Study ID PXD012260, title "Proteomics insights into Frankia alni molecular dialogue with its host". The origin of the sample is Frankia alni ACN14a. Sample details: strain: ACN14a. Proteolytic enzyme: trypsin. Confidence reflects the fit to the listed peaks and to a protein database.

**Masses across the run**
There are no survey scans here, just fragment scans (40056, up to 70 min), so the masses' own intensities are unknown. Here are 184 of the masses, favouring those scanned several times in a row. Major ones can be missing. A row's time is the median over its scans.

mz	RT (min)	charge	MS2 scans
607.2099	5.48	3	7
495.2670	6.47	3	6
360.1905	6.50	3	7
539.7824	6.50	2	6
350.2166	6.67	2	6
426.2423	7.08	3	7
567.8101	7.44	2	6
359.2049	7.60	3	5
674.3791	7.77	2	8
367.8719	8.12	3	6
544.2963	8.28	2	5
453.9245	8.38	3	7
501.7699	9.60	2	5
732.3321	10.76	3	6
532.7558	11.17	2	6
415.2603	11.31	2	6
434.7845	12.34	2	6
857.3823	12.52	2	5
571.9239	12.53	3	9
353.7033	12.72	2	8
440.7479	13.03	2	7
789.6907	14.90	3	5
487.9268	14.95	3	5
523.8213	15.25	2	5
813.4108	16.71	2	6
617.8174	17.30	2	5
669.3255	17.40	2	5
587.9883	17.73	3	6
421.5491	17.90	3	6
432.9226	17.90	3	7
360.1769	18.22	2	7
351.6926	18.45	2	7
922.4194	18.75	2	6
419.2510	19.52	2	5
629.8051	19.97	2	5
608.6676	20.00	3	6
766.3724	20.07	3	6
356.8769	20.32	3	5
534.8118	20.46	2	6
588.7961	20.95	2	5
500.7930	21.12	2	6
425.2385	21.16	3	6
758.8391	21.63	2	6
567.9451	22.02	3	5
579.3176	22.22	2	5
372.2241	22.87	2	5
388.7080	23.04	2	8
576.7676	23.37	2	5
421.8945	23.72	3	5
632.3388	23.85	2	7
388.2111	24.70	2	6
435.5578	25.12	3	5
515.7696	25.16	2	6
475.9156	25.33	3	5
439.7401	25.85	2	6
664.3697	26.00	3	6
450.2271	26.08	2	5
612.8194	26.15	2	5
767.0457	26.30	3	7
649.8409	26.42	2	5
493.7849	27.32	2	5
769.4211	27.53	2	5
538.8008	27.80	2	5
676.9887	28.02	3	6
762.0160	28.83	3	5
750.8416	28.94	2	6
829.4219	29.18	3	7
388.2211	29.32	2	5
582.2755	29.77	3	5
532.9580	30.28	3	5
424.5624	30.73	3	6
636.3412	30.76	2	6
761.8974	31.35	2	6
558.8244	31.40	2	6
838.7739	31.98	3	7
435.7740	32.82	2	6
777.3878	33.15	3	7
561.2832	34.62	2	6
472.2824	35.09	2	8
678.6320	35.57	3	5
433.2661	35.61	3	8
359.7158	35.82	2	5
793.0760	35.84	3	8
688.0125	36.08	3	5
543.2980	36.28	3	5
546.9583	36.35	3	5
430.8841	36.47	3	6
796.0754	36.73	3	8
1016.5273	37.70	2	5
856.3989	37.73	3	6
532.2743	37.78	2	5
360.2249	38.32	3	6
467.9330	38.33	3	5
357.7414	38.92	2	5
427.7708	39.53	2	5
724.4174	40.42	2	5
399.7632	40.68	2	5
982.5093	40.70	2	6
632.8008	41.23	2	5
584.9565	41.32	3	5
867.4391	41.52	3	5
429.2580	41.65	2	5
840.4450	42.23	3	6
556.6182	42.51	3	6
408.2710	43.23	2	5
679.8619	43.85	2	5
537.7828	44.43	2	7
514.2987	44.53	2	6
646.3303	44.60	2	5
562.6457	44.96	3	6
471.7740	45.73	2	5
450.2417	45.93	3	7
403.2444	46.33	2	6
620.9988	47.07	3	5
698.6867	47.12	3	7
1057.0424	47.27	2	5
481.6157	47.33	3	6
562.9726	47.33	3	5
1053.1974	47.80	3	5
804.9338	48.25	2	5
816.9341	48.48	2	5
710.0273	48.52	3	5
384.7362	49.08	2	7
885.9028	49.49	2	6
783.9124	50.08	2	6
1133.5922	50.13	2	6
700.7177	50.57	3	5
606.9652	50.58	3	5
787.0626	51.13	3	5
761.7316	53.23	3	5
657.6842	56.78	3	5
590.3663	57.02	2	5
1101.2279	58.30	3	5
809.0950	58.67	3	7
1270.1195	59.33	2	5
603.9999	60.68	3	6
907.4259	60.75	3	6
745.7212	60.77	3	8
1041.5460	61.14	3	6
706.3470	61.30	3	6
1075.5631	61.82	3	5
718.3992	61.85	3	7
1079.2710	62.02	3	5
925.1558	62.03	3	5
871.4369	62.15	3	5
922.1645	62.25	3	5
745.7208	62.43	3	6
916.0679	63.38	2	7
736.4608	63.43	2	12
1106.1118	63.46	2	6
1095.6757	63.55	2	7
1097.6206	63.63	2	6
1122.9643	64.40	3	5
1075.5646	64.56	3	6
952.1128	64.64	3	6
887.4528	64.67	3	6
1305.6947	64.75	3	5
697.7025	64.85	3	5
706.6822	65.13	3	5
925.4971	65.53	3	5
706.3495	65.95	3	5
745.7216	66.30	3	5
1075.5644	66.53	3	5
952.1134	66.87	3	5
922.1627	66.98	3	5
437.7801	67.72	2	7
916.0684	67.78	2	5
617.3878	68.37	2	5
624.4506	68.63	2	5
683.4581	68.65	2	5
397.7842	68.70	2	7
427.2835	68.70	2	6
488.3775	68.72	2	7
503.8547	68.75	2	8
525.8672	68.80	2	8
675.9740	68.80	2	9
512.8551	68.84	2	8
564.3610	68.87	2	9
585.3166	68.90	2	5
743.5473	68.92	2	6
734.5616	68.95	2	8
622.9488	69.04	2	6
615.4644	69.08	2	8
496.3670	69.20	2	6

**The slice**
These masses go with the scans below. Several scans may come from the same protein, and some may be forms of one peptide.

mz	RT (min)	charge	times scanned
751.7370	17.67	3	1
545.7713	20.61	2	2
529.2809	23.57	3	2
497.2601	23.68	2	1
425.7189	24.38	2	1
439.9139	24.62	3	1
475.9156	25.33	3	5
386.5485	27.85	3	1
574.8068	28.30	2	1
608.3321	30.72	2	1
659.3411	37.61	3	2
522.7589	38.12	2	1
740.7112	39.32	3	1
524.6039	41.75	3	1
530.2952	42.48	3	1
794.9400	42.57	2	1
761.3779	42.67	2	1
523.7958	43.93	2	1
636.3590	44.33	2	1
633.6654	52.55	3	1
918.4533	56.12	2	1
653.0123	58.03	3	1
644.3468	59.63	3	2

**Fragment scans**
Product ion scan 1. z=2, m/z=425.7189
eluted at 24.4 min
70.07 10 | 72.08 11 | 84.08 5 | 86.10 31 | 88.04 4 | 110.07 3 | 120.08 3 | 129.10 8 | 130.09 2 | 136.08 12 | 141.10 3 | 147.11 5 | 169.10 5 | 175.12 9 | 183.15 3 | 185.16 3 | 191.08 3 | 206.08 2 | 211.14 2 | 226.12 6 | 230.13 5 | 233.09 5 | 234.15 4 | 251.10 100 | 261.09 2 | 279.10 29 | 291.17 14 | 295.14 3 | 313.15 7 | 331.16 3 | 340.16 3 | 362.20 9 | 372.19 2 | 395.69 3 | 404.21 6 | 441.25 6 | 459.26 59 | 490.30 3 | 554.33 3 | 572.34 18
First choice: DYLPAGSK
Assignment confidence: 0.99
Other possibilities: nothing close
Source protein: DNA integrity scanning protein DisA (disA, Q0RBN2)
Interpreted peaks: 70.07 is Imm-P, 84.08 is Imm-K-NH3, 86.10 is Imm-L/I, 88.04 is a1, 129.10 is y1-H2O, 130.09 is y1-NH3, 136.08 is Imm-Y, 141.10 is int PA-CO, 147.11 is y1, 169.10 is int PA, 183.15 is int LP-CO, 211.14 is int LP, 226.12 is int PAG, 230.13 is y5^2, 234.15 is y2, 251.10 is a2, 261.09 is b2-H2O, 279.10 is b2, 291.17 is y3, 313.15 is int PAGS, 362.20 is y4, 441.25 is y5-H2O, 459.26 is y5, 554.33 is y6-H2O, 572.34 is y6

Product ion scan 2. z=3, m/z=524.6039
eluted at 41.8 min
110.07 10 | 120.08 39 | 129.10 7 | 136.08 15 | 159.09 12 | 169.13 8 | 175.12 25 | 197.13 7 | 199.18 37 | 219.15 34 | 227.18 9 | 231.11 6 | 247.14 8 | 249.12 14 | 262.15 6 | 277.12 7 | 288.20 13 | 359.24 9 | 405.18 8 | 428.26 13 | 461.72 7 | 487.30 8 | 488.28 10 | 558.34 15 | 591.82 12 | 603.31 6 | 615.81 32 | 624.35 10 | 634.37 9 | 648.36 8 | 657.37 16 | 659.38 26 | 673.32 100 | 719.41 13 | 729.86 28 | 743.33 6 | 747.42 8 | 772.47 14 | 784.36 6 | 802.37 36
First choice: LLDALRDGDDEALR
Assignment confidence: 0.99
Other possibilities: nothing close
Source protein: VWA domain-containing protein (FRAAL1933, Q0RPF0)
Interpreted peaks: 175.12 is y1, 199.18 is a2, 227.18 is b2, 288.20 is y2, 359.24 is y3, 488.28 is y4, 603.31 is y5, 615.81 is y11^2, 673.32 is y12^2, 729.86 is y13^2
Probable co-eluting peptide: EFLTAQIAR, 2+, precursor 524.79. Ions: 277.12 is b2, 487.30 is y4, 558.34 is y5, 659.38 is y6, 772.47 is y7

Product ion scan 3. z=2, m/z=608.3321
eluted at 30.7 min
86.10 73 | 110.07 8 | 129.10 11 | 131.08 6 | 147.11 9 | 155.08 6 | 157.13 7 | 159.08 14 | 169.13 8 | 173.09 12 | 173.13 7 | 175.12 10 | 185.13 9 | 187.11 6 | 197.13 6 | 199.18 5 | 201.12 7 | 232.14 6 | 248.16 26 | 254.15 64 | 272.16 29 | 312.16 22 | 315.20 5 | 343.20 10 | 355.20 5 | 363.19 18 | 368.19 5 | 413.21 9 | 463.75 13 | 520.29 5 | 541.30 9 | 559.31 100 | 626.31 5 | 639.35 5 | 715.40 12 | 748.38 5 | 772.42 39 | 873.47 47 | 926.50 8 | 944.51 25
First choice: ASLATGGVPVDTK
Assignment confidence: 0.99
Other possibilities: nothing close
Source protein: VWA domain-containing protein (FRAAL1933, Q0RPF0)
Interpreted peaks: 86.10 is Imm-L/I, 129.10 is y1-H2O, 131.08 is a2, 147.11 is y1, 155.08 is int AT-H2O, 157.13 is int LA-CO, 159.08 is b2, 169.13 is int VP-CO, 173.09 is int AT, 173.13 is int SL-CO, 185.13 is int LA, 197.13 is int VP, 201.12 is int SL, 248.16 is y2, 254.15 is b3-H2O, 272.16 is b3, 312.16 is int PVD, 315.20 is a4, 343.20 is b4, 363.19 is y3, 413.21 is int PVDT, 463.75 is y10-H2O^2, 520.29 is y11-H2O^2, 541.30 is y5-H2O, 559.31 is y5, 639.35 is b8-H2O, 715.40 is y7, 772.42 is y8, 873.47 is y9, 926.50 is y10-H2O, 944.51 is y10

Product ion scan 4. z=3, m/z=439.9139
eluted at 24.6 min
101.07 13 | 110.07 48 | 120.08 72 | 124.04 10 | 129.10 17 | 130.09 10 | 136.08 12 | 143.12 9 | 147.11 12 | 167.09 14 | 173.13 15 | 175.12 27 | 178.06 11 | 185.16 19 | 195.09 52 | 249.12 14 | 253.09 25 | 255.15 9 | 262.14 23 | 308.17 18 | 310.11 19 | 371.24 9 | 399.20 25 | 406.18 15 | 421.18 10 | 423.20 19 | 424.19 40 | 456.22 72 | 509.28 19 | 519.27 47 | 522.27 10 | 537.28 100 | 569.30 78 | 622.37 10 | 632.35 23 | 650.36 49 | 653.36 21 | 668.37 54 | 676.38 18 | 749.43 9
First choice: GHTGALIVLGHDK
Assignment confidence: 0.99
Other possibilities: nothing close
Source protein: DNA integrity scanning protein DisA (disA, Q0RBN2)
Interpreted peaks: 110.07 is Imm-H, 129.10 is y1-H2O, 130.09 is y1-NH3, 147.11 is y1, 167.09 is a2, 195.09 is b2, 253.09 is int HD, 262.14 is y2, 308.17 is int LGH, 310.11 is int GHD, 399.20 is y3, 406.18 is b5-H2O, 423.20 is int LGHD, 424.19 is b5, 456.22 is y4, 509.28 is a6, 519.27 is b6-H2O, 537.28 is b6, 569.30 is y5, 622.37 is a7, 632.35 is b7-H2O, 650.36 is b7, 668.37 is y6, 749.43 is b8

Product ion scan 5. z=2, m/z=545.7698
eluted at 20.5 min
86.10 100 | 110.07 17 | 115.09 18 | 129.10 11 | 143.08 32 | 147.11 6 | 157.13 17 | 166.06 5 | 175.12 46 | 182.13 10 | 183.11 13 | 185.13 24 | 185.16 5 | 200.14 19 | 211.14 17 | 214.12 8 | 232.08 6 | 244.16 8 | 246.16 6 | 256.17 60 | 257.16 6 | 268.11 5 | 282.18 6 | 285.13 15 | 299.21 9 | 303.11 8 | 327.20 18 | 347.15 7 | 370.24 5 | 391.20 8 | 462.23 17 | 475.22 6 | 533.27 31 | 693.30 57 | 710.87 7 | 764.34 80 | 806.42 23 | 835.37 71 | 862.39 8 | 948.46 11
First choice: AALAAC(cam)AATDR
Assignment confidence: 0.99
Other possibilities: nothing close
Source protein: Leucine-binding protein domain-containing protein (FRAAL6287, Q0RCB7)
Interpreted peaks: 86.10 is Imm-L/I, 115.09 is a2, 143.08 is b2, 157.13 is int AL-CO, 175.12 is y1, 185.13 is int AL, 232.08 is int AC(cam), 256.17 is b3, 299.21 is a4, 303.11 is int AAC(cam), 327.20 is b4, 347.15 is y6^2, 391.20 is y3, 462.23 is y4, 533.27 is y5, 693.30 is y6, 764.34 is y7, 835.37 is y8, 948.46 is y9

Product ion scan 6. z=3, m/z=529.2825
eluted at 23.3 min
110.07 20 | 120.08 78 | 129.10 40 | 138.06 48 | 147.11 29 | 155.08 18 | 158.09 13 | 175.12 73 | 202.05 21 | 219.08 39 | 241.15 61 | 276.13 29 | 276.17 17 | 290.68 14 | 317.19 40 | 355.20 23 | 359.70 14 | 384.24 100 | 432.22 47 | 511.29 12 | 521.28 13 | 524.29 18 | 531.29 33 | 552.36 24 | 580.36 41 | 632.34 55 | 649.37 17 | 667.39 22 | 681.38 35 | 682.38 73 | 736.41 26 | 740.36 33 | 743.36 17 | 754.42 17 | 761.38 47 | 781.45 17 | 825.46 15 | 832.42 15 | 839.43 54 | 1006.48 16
First choice: RAGVPVSSAETVDAAR
Assignment confidence: 0.99
Other possibilities: nothing close
Source protein: VWA domain-containing protein (FRAAL1933, Q0RPF0)
Interpreted peaks: 158.09 is y1-NH3, 175.12 is y1, 241.15 is b5^2, 290.68 is b6^2, 317.19 is y3, 384.24 is b4, 432.22 is y4, 531.29 is y5, 552.36 is a6, 580.36 is b6, 632.34 is y6, 649.37 is b7-H2O, 667.39 is b7, 736.41 is b8-H2O, 743.36 is y7-H2O, 754.42 is b8, 761.38 is y7, 825.46 is b9, 832.42 is y8, 1006.48 is y10

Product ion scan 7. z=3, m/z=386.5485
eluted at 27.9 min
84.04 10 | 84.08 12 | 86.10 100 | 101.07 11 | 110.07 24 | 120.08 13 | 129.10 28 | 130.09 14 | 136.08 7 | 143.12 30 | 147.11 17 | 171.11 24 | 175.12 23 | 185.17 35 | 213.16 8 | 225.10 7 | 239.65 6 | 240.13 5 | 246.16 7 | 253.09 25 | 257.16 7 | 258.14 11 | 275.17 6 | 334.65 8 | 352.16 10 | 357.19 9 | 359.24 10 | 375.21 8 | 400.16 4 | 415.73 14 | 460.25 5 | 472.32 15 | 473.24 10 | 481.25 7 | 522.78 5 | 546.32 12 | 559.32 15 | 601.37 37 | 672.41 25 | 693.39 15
First choice: LVDHFGTLQK
Assignment confidence: 0.99
Other possibilities: nothing close
Source protein: DNA integrity scanning protein DisA (disA, Q0RBN2)
Interpreted peaks: 84.04 is Imm-Q-NH3, 84.08 is Imm-K-NH3, 86.10 is Imm-L/I, 101.07 is Imm-Q, 110.07 is Imm-H, 120.08 is Imm-F, 129.10 is y1-H2O, 130.09 is y1-NH3, 147.11 is y1, 185.17 is a2, 213.16 is b2, 225.10 is int DH-CO, 253.09 is int DH, 257.16 is y2-H2O, 258.14 is y2-NH3, 275.17 is y2, 352.16 is int VDH, 400.16 is int DHF, 415.73 is y7^2, 473.24 is y8^2, 522.78 is y9^2, 546.32 is y5, 693.39 is y6
Probable co-eluting peptide: VAEILAR, 2+, precursor 386.24. Ions: 171.11 is b2, 175.12 is y1, 246.16 is y2, 359.24 is y3, 472.32 is y4, 601.37 is y5, 672.41 is y6

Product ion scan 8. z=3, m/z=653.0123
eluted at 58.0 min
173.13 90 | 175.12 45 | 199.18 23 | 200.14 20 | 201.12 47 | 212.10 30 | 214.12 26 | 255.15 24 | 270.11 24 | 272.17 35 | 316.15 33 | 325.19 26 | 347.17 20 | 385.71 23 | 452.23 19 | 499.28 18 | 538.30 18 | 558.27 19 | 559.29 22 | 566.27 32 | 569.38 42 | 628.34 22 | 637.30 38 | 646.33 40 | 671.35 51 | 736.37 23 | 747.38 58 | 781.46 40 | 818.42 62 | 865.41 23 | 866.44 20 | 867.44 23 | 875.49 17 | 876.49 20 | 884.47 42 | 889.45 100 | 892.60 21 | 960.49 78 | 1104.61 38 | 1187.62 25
First choice: QAFPNIVNIAAATSTWPR
Assignment confidence: 0.99
Other possibilities: nothing close
Source protein: Leucine-binding protein domain-containing protein (FRAAL6287, Q0RCB7)
Interpreted peaks: 175.12 is y1, 212.10 is int PN, 214.12 is int VN, 255.15 is y2-NH3, 272.17 is y2, 325.19 is int PNI, 347.17 is b3, 538.30 is int PNIVN, 558.27 is b5, 646.33 is y5, 671.35 is b6, 747.38 is y6, 818.42 is y7, 867.44 is b8-NH3, 884.47 is b8, 889.45 is y8, 960.49 is y9, 1187.62 is y11

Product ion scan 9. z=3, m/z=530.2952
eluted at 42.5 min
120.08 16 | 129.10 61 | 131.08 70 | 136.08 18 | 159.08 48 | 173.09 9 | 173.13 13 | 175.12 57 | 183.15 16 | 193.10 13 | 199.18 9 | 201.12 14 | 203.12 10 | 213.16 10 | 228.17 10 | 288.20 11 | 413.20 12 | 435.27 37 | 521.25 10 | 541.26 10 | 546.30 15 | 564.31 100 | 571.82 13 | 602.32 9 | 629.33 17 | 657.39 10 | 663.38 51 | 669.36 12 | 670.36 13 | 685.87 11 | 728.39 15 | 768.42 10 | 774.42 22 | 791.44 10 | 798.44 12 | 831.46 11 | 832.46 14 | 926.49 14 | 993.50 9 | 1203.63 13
First choice: SAVKPLSDQVEFLR
Assignment confidence: 0.99
Other possibilities: nothing close
Source protein: VWA domain-containing protein (FRAAL1933, Q0RPF0)
Interpreted peaks: 120.08 is Imm-F, 131.08 is a2, 159.08 is b2, 173.13 is int LS-CO, 175.12 is y1, 201.12 is int LS, 228.17 is int VK, 288.20 is y2, 413.20 is int PLSD, 435.27 is y3, 541.26 is int PLSDQ, 546.30 is y4-H2O, 564.31 is y4, 602.32 is y10^2, 663.38 is y5, 774.42 is y6-NH3, 791.44 is y6, 798.44 is b8, 926.49 is b9, 993.50 is y8, 1203.63 is y10

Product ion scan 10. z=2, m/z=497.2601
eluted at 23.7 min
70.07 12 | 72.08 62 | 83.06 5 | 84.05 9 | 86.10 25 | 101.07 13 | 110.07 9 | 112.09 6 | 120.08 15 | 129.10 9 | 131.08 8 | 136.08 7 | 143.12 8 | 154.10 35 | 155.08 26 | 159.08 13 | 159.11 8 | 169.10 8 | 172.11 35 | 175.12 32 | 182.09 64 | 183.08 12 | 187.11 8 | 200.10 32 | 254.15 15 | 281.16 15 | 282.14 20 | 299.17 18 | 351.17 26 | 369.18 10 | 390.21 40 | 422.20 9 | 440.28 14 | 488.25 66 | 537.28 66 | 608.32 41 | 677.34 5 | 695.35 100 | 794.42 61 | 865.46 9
First choice: QAVSAFGSAR
Assignment confidence: 0.99
Other possibilities: nothing close
Source protein: VWA domain-containing protein (FRAAL1933, Q0RPF0)
Interpreted peaks: 72.08 is Imm-V, 84.05 is Imm-Q-NH3, 101.07 is a1, 112.09 is Imm-R-NH3, 120.08 is Imm-F, 131.08 is int SA-CO, 159.08 is int SA, 159.11 is int VS-CO, 169.10 is int VS-H2O, 172.11 is a2, 175.12 is y1, 182.09 is b2-H2O, 183.08 is b2-NH3, 187.11 is int VS, 200.10 is b2, 281.16 is b3-H2O, 282.14 is b3-NH3, 299.17 is b3, 369.18 is b4-NH3, 390.21 is y4, 488.25 is precursor-H2O^2, 537.28 is y5, 608.32 is y6, 677.34 is y7-H2O, 695.35 is y7, 794.42 is y8, 865.46 is y9

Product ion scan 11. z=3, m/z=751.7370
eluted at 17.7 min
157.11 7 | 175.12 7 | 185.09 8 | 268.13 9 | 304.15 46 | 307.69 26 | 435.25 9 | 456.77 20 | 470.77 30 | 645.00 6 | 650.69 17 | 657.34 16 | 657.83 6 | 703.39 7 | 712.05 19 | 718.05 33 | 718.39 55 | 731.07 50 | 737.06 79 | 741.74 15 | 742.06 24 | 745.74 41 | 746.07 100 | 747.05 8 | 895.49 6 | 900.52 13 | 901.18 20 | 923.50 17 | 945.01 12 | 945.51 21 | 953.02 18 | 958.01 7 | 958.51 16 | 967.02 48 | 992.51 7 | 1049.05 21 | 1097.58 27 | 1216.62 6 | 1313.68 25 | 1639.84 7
First choice: RITSRPASAPPTARPTSTTPST
Assignment confidence: 0.90
Other possibilities: nothing close
Source protein: Leucine-binding protein domain-containing protein (FRAAL6287, Q0RCB7)
Interpreted peaks: 185.09 is int PS, 304.15 is y3, 307.69 is b5^2, 435.25 is b8^2, 470.77 is b9^2, 657.34 is y13^2, 745.74 is precursor-H2O^3, 746.07 is precursor-NH3^3, 923.50 is b9-NH3, 967.02 is b19-NH3^2, 992.51 is y20^2, 1049.05 is y21^2, 1216.62 is y12, 1313.68 is y13, 1639.84 is y17

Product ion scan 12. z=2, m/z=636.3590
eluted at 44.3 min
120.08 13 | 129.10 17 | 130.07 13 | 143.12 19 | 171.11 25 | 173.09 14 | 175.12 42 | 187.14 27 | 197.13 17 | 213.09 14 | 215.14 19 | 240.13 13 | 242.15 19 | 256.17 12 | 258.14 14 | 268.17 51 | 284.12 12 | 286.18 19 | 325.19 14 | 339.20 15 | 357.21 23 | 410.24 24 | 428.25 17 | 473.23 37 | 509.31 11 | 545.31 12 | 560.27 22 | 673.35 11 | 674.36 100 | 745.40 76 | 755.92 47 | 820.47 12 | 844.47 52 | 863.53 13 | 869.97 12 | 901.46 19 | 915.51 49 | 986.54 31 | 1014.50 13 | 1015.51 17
First choice: ATLAAVAPGTPFR
Assignment confidence: 0.99
Other possibilities: nothing close
Source protein: DNA integrity scanning protein DisA (disA, Q0RBN2)
Interpreted peaks: 120.08 is Imm-F, 143.12 is int AV-CO, 171.11 is int AV, 173.09 is b2, 175.12 is y1, 187.14 is int TL-CO, 197.13 is int TL-H2O, 215.14 is int TL, 242.15 is int AAV, 256.17 is int LAA, 268.17 is b3-H2O, 286.18 is b3, 325.19 is int VAPG, 339.20 is b4-H2O, 357.21 is b4, 410.24 is b5-H2O, 428.25 is b5, 509.31 is b6-H2O, 674.36 is y6, 745.40 is y7, 844.47 is y8, 915.51 is y9, 986.54 is y10
Probable co-eluting peptide: GVTIEVLSPGDGK, 2+, precursor 636.35. Ions: 258.14 is b3, 473.23 is y5, 560.27 is y6, 673.35 is y7, 901.46 is y9

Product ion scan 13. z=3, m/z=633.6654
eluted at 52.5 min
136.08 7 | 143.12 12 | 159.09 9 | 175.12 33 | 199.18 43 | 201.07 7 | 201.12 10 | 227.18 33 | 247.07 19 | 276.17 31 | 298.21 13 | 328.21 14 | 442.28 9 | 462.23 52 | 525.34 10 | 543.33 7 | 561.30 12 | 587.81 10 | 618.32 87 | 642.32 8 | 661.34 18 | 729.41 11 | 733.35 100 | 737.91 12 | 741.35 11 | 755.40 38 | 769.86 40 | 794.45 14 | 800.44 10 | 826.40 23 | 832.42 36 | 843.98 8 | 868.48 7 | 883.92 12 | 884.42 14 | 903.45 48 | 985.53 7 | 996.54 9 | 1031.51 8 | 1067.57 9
First choice: LLAAGVDDLQAVDGVGETR
Assignment confidence: 0.99
Other possibilities: nothing close
Source protein: DNA integrity scanning protein DisA (disA, Q0RBN2)
Interpreted peaks: 175.12 is y1, 199.18 is a2, 227.18 is b2, 276.17 is y2, 298.21 is b3, 462.23 is y4, 525.34 is b6, 561.30 is y5, 618.32 is y6, 733.35 is y7, 755.40 is b8, 832.42 is y8, 868.48 is b9, 903.45 is y9, 996.54 is b10, 1031.51 is y10, 1067.57 is b11

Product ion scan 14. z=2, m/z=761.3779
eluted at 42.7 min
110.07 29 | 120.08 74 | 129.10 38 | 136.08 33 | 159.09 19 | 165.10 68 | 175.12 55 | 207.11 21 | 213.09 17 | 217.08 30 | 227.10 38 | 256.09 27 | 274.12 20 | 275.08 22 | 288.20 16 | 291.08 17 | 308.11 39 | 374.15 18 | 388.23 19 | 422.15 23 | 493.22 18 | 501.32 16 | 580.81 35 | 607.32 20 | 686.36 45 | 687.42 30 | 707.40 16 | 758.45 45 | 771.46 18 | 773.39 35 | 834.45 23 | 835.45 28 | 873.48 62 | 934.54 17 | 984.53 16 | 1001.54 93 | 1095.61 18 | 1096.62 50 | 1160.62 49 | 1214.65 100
First choice: FC(cam)GGVQDASVLAAAR
Assignment confidence: 0.99
Other possibilities: nothing close
Source protein: Leucine-binding protein domain-containing protein (FRAAL6287, Q0RCB7)
Interpreted peaks: 120.08 is Imm-F, 175.12 is y1, 275.08 is int C(cam)GG, 308.11 is b2, 374.15 is int C(cam)GGV, 388.23 is y4, 422.15 is b4, 501.32 is y5, 687.42 is y7, 758.45 is y8, 873.48 is y9, 1001.54 is y10, 1214.65 is y13

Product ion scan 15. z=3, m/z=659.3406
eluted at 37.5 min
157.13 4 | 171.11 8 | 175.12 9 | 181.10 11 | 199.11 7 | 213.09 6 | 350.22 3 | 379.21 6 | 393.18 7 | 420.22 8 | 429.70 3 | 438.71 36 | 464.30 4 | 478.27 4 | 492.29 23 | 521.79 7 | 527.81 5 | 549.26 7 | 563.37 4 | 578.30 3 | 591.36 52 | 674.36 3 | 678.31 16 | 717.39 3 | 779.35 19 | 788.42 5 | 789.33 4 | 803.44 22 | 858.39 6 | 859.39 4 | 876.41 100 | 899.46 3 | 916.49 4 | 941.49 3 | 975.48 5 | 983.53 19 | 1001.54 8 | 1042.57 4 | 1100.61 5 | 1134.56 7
First choice: AAVHLVPDPTVPTEESGTR
Assignment confidence: 0.99
Other possibilities: nothing close
Source protein: DNA integrity scanning protein DisA (disA, Q0RBN2)
Interpreted peaks: 171.11 is int AV, 175.12 is y1, 181.10 is int PT-H2O, 199.11 is int PT, 213.09 is int PD, 350.22 is int VHL, 379.21 is b4, 420.22 is y4, 429.70 is y8-H2O^2, 438.71 is y8^2, 492.29 is b5, 549.26 is y5, 591.36 is b6, 678.31 is y6, 779.35 is y7, 803.44 is b8, 858.39 is y8-H2O, 859.39 is y8-NH3, 876.41 is y8, 975.48 is y9, 983.53 is b10-H2O, 1001.54 is b10, 1100.61 is b11

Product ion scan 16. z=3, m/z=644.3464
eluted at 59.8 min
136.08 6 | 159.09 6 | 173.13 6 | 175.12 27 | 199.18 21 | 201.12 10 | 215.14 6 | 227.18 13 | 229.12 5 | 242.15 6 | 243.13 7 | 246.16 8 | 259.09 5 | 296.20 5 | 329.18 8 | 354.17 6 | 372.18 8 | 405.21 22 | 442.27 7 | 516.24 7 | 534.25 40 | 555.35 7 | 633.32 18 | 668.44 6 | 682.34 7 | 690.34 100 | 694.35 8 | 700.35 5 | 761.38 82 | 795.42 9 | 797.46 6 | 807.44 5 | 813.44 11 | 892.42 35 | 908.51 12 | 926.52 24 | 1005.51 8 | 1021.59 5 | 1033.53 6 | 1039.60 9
First choice: LLSLQLEELMAGVETER
Assignment confidence: 0.99
Other possibilities: nothing close
Source protein: DNA integrity scanning protein DisA (disA, Q0RBN2)
Interpreted peaks: 173.13 is int LS-CO, 175.12 is y1, 199.18 is a2, 201.12 is int LS, 215.14 is int LE-CO, 227.18 is b2, 229.12 is int VE, 242.15 is int LQ, 243.13 is int LE, 259.09 is int EE, 296.20 is b3-H2O, 329.18 is int SLQ, 354.17 is int LEE-H2O, 372.18 is int LEE, 405.21 is y3, 442.27 is int LSLQ, 516.24 is y4-H2O, 534.25 is y4, 555.35 is b5, 633.32 is y5, 690.34 is y6, 761.38 is y7, 892.42 is y8, 908.51 is b8-H2O, 926.52 is b8, 1005.51 is y9, 1021.59 is b9-H2O, 1039.60 is b9

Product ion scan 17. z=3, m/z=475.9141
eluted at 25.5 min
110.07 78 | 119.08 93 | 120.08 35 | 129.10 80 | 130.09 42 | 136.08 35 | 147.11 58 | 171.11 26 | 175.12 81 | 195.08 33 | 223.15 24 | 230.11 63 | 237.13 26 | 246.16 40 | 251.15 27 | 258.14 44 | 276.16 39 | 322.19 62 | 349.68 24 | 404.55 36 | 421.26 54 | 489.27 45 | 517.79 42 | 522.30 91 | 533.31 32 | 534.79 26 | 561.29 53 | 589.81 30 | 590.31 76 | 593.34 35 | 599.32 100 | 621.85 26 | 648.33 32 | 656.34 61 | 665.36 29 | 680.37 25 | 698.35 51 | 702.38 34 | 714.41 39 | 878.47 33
First choice: NNYRPTSATVFR
Assignment confidence: 0.99
Other possibilities: nothing close
Source protein: VWA domain-containing protein (FRAAL1933, Q0RPF0)
Interpreted peaks: 120.08 is Imm-F, 136.08 is Imm-Y, 175.12 is y1, 322.19 is y2, 421.26 is y3, 517.79 is y9^2, 522.30 is y4, 593.34 is y5, 599.32 is y10^2, 656.34 is y11^2, 680.37 is y6, 878.47 is y8

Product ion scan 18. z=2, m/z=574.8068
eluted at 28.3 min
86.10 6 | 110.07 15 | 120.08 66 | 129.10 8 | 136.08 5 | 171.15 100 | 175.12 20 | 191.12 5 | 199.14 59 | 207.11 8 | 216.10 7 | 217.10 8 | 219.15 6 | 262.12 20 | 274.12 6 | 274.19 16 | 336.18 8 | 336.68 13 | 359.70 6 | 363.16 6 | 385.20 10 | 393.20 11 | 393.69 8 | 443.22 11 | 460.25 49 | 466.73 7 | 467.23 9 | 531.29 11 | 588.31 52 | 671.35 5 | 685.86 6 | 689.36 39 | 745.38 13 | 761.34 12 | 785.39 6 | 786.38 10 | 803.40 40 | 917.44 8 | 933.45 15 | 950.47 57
First choice: VVFNTGAPSTR
Assignment confidence: 0.99
Other possibilities: nothing close
Source protein: Leucine-binding protein domain-containing protein (FRAAL6287, Q0RCB7)
Interpreted peaks: 120.08 is Imm-F, 171.15 is a2, 175.12 is y1, 199.14 is b2, 216.10 is int NT, 262.12 is int FN, 336.18 is y7-H2O^2, 393.20 is y8-H2O^2, 393.69 is y8-NH3^2, 460.25 is b4, 466.73 is y9-H2O^2, 531.29 is y5, 588.31 is y6, 671.35 is b7-H2O, 689.36 is b7, 785.39 is y8-H2O, 786.38 is y8-NH3, 803.40 is y8, 933.45 is y9-NH3, 950.47 is y9

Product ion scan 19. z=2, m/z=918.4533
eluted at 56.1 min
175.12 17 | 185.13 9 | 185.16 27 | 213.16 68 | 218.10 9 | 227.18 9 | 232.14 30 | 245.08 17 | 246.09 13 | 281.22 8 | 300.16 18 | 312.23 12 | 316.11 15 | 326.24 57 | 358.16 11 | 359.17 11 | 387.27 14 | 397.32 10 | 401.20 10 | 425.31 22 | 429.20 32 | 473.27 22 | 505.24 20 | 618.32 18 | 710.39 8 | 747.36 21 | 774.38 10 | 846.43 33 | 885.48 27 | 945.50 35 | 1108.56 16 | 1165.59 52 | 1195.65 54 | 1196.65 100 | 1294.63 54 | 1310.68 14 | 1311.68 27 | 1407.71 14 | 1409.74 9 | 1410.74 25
First choice: IADEIEGYVVELGTDGR
Assignment confidence: 0.99
Other possibilities: nothing close
Source protein: DNA integrity scanning protein DisA (disA, Q0RBN2)
Interpreted peaks: 175.12 is y1, 185.13 is b2, 232.14 is y2, 300.16 is b3, 316.11 is int ADE, 358.16 is int DEI, 401.20 is a4, 429.20 is b4, 505.24 is y5, 618.32 is y6, 747.36 is y7, 846.43 is y8, 945.50 is y9, 1108.56 is y10, 1165.59 is y11, 1294.63 is y12, 1407.71 is y13

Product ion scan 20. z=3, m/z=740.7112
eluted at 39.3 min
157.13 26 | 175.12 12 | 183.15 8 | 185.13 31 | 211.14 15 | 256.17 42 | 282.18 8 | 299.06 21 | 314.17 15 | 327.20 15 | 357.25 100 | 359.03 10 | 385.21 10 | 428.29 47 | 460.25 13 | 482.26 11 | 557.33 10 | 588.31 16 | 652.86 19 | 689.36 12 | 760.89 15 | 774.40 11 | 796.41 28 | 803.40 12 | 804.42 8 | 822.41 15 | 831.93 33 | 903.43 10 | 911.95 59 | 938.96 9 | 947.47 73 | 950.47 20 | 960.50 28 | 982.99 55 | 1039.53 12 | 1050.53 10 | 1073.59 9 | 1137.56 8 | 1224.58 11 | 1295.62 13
Relative to scan 18, this peptide measures about 1071.51 Da heavier. Recurring here: that scan's y1, y6, y8 and y9.
First choice: AALAAC(cam)AATDRVVFNTGAPSTR
Assignment confidence: 0.99
Other possibilities: nothing close
Source protein: Leucine-binding protein domain-containing protein (FRAAL6287, Q0RCB7)
Interpreted peaks: 175.12 is y1, 256.17 is b3, 327.20 is b4, 460.25 is y4, 588.31 is y6, 652.86 is y12^2, 689.36 is y7, 760.89 is y14^2, 796.41 is y15^2, 803.40 is y8, 831.93 is y16^2, 903.43 is y17-NH3^2, 911.95 is y17^2, 938.96 is y18-NH3^2, 947.47 is y18^2, 950.47 is y9, 982.99 is y19^2, 1039.53 is y20^2
Probable co-eluting peptide: AIASSDLYNEQLR, 2+, precursor 740.38. Ions: 185.13 is b2, 822.41 is y6, 1050.53 is y8, 1137.56 is y9, 1224.58 is y10, 1295.62 is y11

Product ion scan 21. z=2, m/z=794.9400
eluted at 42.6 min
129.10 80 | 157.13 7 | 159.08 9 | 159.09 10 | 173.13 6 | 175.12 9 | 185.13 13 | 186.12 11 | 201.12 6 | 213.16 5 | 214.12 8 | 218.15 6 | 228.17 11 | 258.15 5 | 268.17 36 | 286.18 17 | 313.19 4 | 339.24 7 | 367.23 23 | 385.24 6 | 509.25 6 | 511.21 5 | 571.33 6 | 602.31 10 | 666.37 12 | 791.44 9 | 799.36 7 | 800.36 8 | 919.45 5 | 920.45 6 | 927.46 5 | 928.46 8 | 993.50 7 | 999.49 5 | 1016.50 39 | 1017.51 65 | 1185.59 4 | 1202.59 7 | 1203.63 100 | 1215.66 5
The same neutral mass as scan 9, at another charge and at about the same time. The peaks in common include scan 9's b2, y1, y6, y8 and y10.
First choice: SAVKPLSDQVEFLR
Assignment confidence: 0.90
Other possibilities: nothing close
Source protein: VWA domain-containing protein (FRAAL1933, Q0RPF0)
Interpreted peaks: 159.08 is b2, 175.12 is y1, 258.15 is b3, 339.24 is int KPL, 666.37 is y11^2, 791.44 is y6, 993.50 is y8, 1203.63 is y10
Probable co-eluting peptide: ALTVWPGTGSQAAEKA, 2+, precursor 793.91. Ions: 185.13 is b2, 218.15 is y2, 286.18 is b3, 385.24 is b4, 571.33 is b5, 919.45 is y10, 1016.50 is y11, 1202.59 is y12

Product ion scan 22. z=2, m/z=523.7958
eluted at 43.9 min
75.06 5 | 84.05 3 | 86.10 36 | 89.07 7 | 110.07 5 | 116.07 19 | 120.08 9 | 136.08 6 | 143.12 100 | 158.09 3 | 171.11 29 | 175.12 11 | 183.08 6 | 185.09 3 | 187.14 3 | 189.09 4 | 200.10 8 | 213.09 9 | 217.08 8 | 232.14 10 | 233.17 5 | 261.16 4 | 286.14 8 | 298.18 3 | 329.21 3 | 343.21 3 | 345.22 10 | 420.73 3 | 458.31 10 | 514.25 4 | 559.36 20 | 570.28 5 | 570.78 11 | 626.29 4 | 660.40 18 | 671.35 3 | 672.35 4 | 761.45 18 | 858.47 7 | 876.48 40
First choice: GIDTTTLLGR
Assignment confidence: 0.99
Other possibilities: nothing close
Source protein: Leucine-binding protein domain-containing protein (FRAAL6287, Q0RCB7)
Interpreted peaks: 86.10 is Imm-L/I, 143.12 is a2, 158.09 is y1-NH3, 171.11 is b2, 175.12 is y1, 189.09 is int DT-CO, 217.08 is int DT, 232.14 is y2, 286.14 is b3, 345.22 is y3, 458.31 is y4, 559.36 is y5, 660.40 is y6, 761.45 is y7, 858.47 is y8-H2O, 876.48 is y8

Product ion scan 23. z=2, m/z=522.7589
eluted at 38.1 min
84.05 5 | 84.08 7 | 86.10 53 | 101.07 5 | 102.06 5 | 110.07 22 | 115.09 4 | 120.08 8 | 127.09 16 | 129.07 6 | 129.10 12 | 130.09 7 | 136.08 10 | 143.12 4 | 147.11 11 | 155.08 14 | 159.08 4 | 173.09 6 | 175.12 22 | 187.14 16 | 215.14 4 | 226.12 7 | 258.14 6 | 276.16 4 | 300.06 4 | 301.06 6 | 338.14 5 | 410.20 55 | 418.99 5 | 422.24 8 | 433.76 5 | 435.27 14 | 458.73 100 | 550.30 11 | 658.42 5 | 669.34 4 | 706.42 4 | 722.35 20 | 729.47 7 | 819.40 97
First choice: AGPPGDDIFR
Assignment confidence: 0.99
Other possibilities: nothing close
Source protein: DNA integrity scanning protein DisA (disA, Q0RBN2)
Interpreted peaks: 86.10 is Imm-L/I, 101.07 is a2, 120.08 is Imm-F, 127.09 is int GP-CO, 129.07 is b2, 155.08 is int GP, 175.12 is y1, 226.12 is b3, 410.20 is y7^2, 435.27 is y3, 458.73 is y8^2, 550.30 is y4, 722.35 is y6, 819.40 is y7

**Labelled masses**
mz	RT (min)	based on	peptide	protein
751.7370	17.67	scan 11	RITSRPASAPPTARPTSTTPST	Leucine-binding protein domain-containing protein (Q0RCB7)
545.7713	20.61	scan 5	AALAAC(cam)AATDR	Leucine-binding protein domain-containing protein (Q0RCB7)
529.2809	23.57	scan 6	RAGVPVSSAETVDAAR	VWA domain-containing protein (Q0RPF0)
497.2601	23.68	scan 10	QAVSAFGSAR	VWA domain-containing protein (Q0RPF0)
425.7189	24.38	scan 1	DYLPAGSK	disA
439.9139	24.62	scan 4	GHTGALIVLGHDK	disA
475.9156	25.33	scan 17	NNYRPTSATVFR	VWA domain-containing protein (Q0RPF0)
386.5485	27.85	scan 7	LVDHFGTLQK	disA
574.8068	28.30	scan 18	VVFNTGAPSTR	Leucine-binding protein domain-containing protein (Q0RCB7)
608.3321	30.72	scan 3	ASLATGGVPVDTK	VWA domain-containing protein (Q0RPF0)
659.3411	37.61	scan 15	AAVHLVPDPTVPTEESGTR	disA
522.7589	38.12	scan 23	AGPPGDDIFR	disA
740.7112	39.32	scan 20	AALAAC(cam)AATDRVVFNTGAPSTR	Leucine-binding protein domain-containing protein (Q0RCB7)
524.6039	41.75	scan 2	LLDALRDGDDEALR	VWA domain-containing protein (Q0RPF0)
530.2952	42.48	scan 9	SAVKPLSDQVEFLR	VWA domain-containing protein (Q0RPF0)
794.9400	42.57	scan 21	SAVKPLSDQVEFLR	VWA domain-containing protein (Q0RPF0)
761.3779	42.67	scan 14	FC(cam)GGVQDASVLAAAR	Leucine-binding protein domain-containing protein (Q0RCB7)
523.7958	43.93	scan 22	GIDTTTLLGR	Leucine-binding protein domain-containing protein (Q0RCB7)
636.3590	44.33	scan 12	ATLAAVAPGTPFR	disA
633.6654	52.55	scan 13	LLAAGVDDLQAVDGVGETR	disA
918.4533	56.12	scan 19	IADEIEGYVVELGTDGR	disA
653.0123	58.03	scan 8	QAFPNIVNIAAATSTWPR	Leucine-binding protein domain-containing protein (Q0RCB7)
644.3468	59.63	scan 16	LLSLQLEELMAGVETER	disA

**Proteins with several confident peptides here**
- Scans 1, 4, 7, 12, 13, 15, 16, 19 and 23: 9 peptides of DNA integrity scanning protein DisA (disA, Q0RBN2). These scans cover residues 2-24, 33-45, 88-106, 200-233, 239-246 and 310-338 of its 359 residues.
- Scans 2, 3, 6, 9, 10, 17 and 21: 6 peptides of VWA domain-containing protein (FRAAL1933, Q0RPF0). These scans cover residues 16-31, 121-134, 139-148, 226-239, 283-295 and 409-420 of its 476 residues.
- Scans 5, 8, 11, 14, 18, 20 and 22: 7 peptides of Leucine-binding protein domain-containing protein (FRAAL6287, Q0RCB7). These scans cover residues 92-113, 117-134, 300-324 and 367-388 of its 388 residues.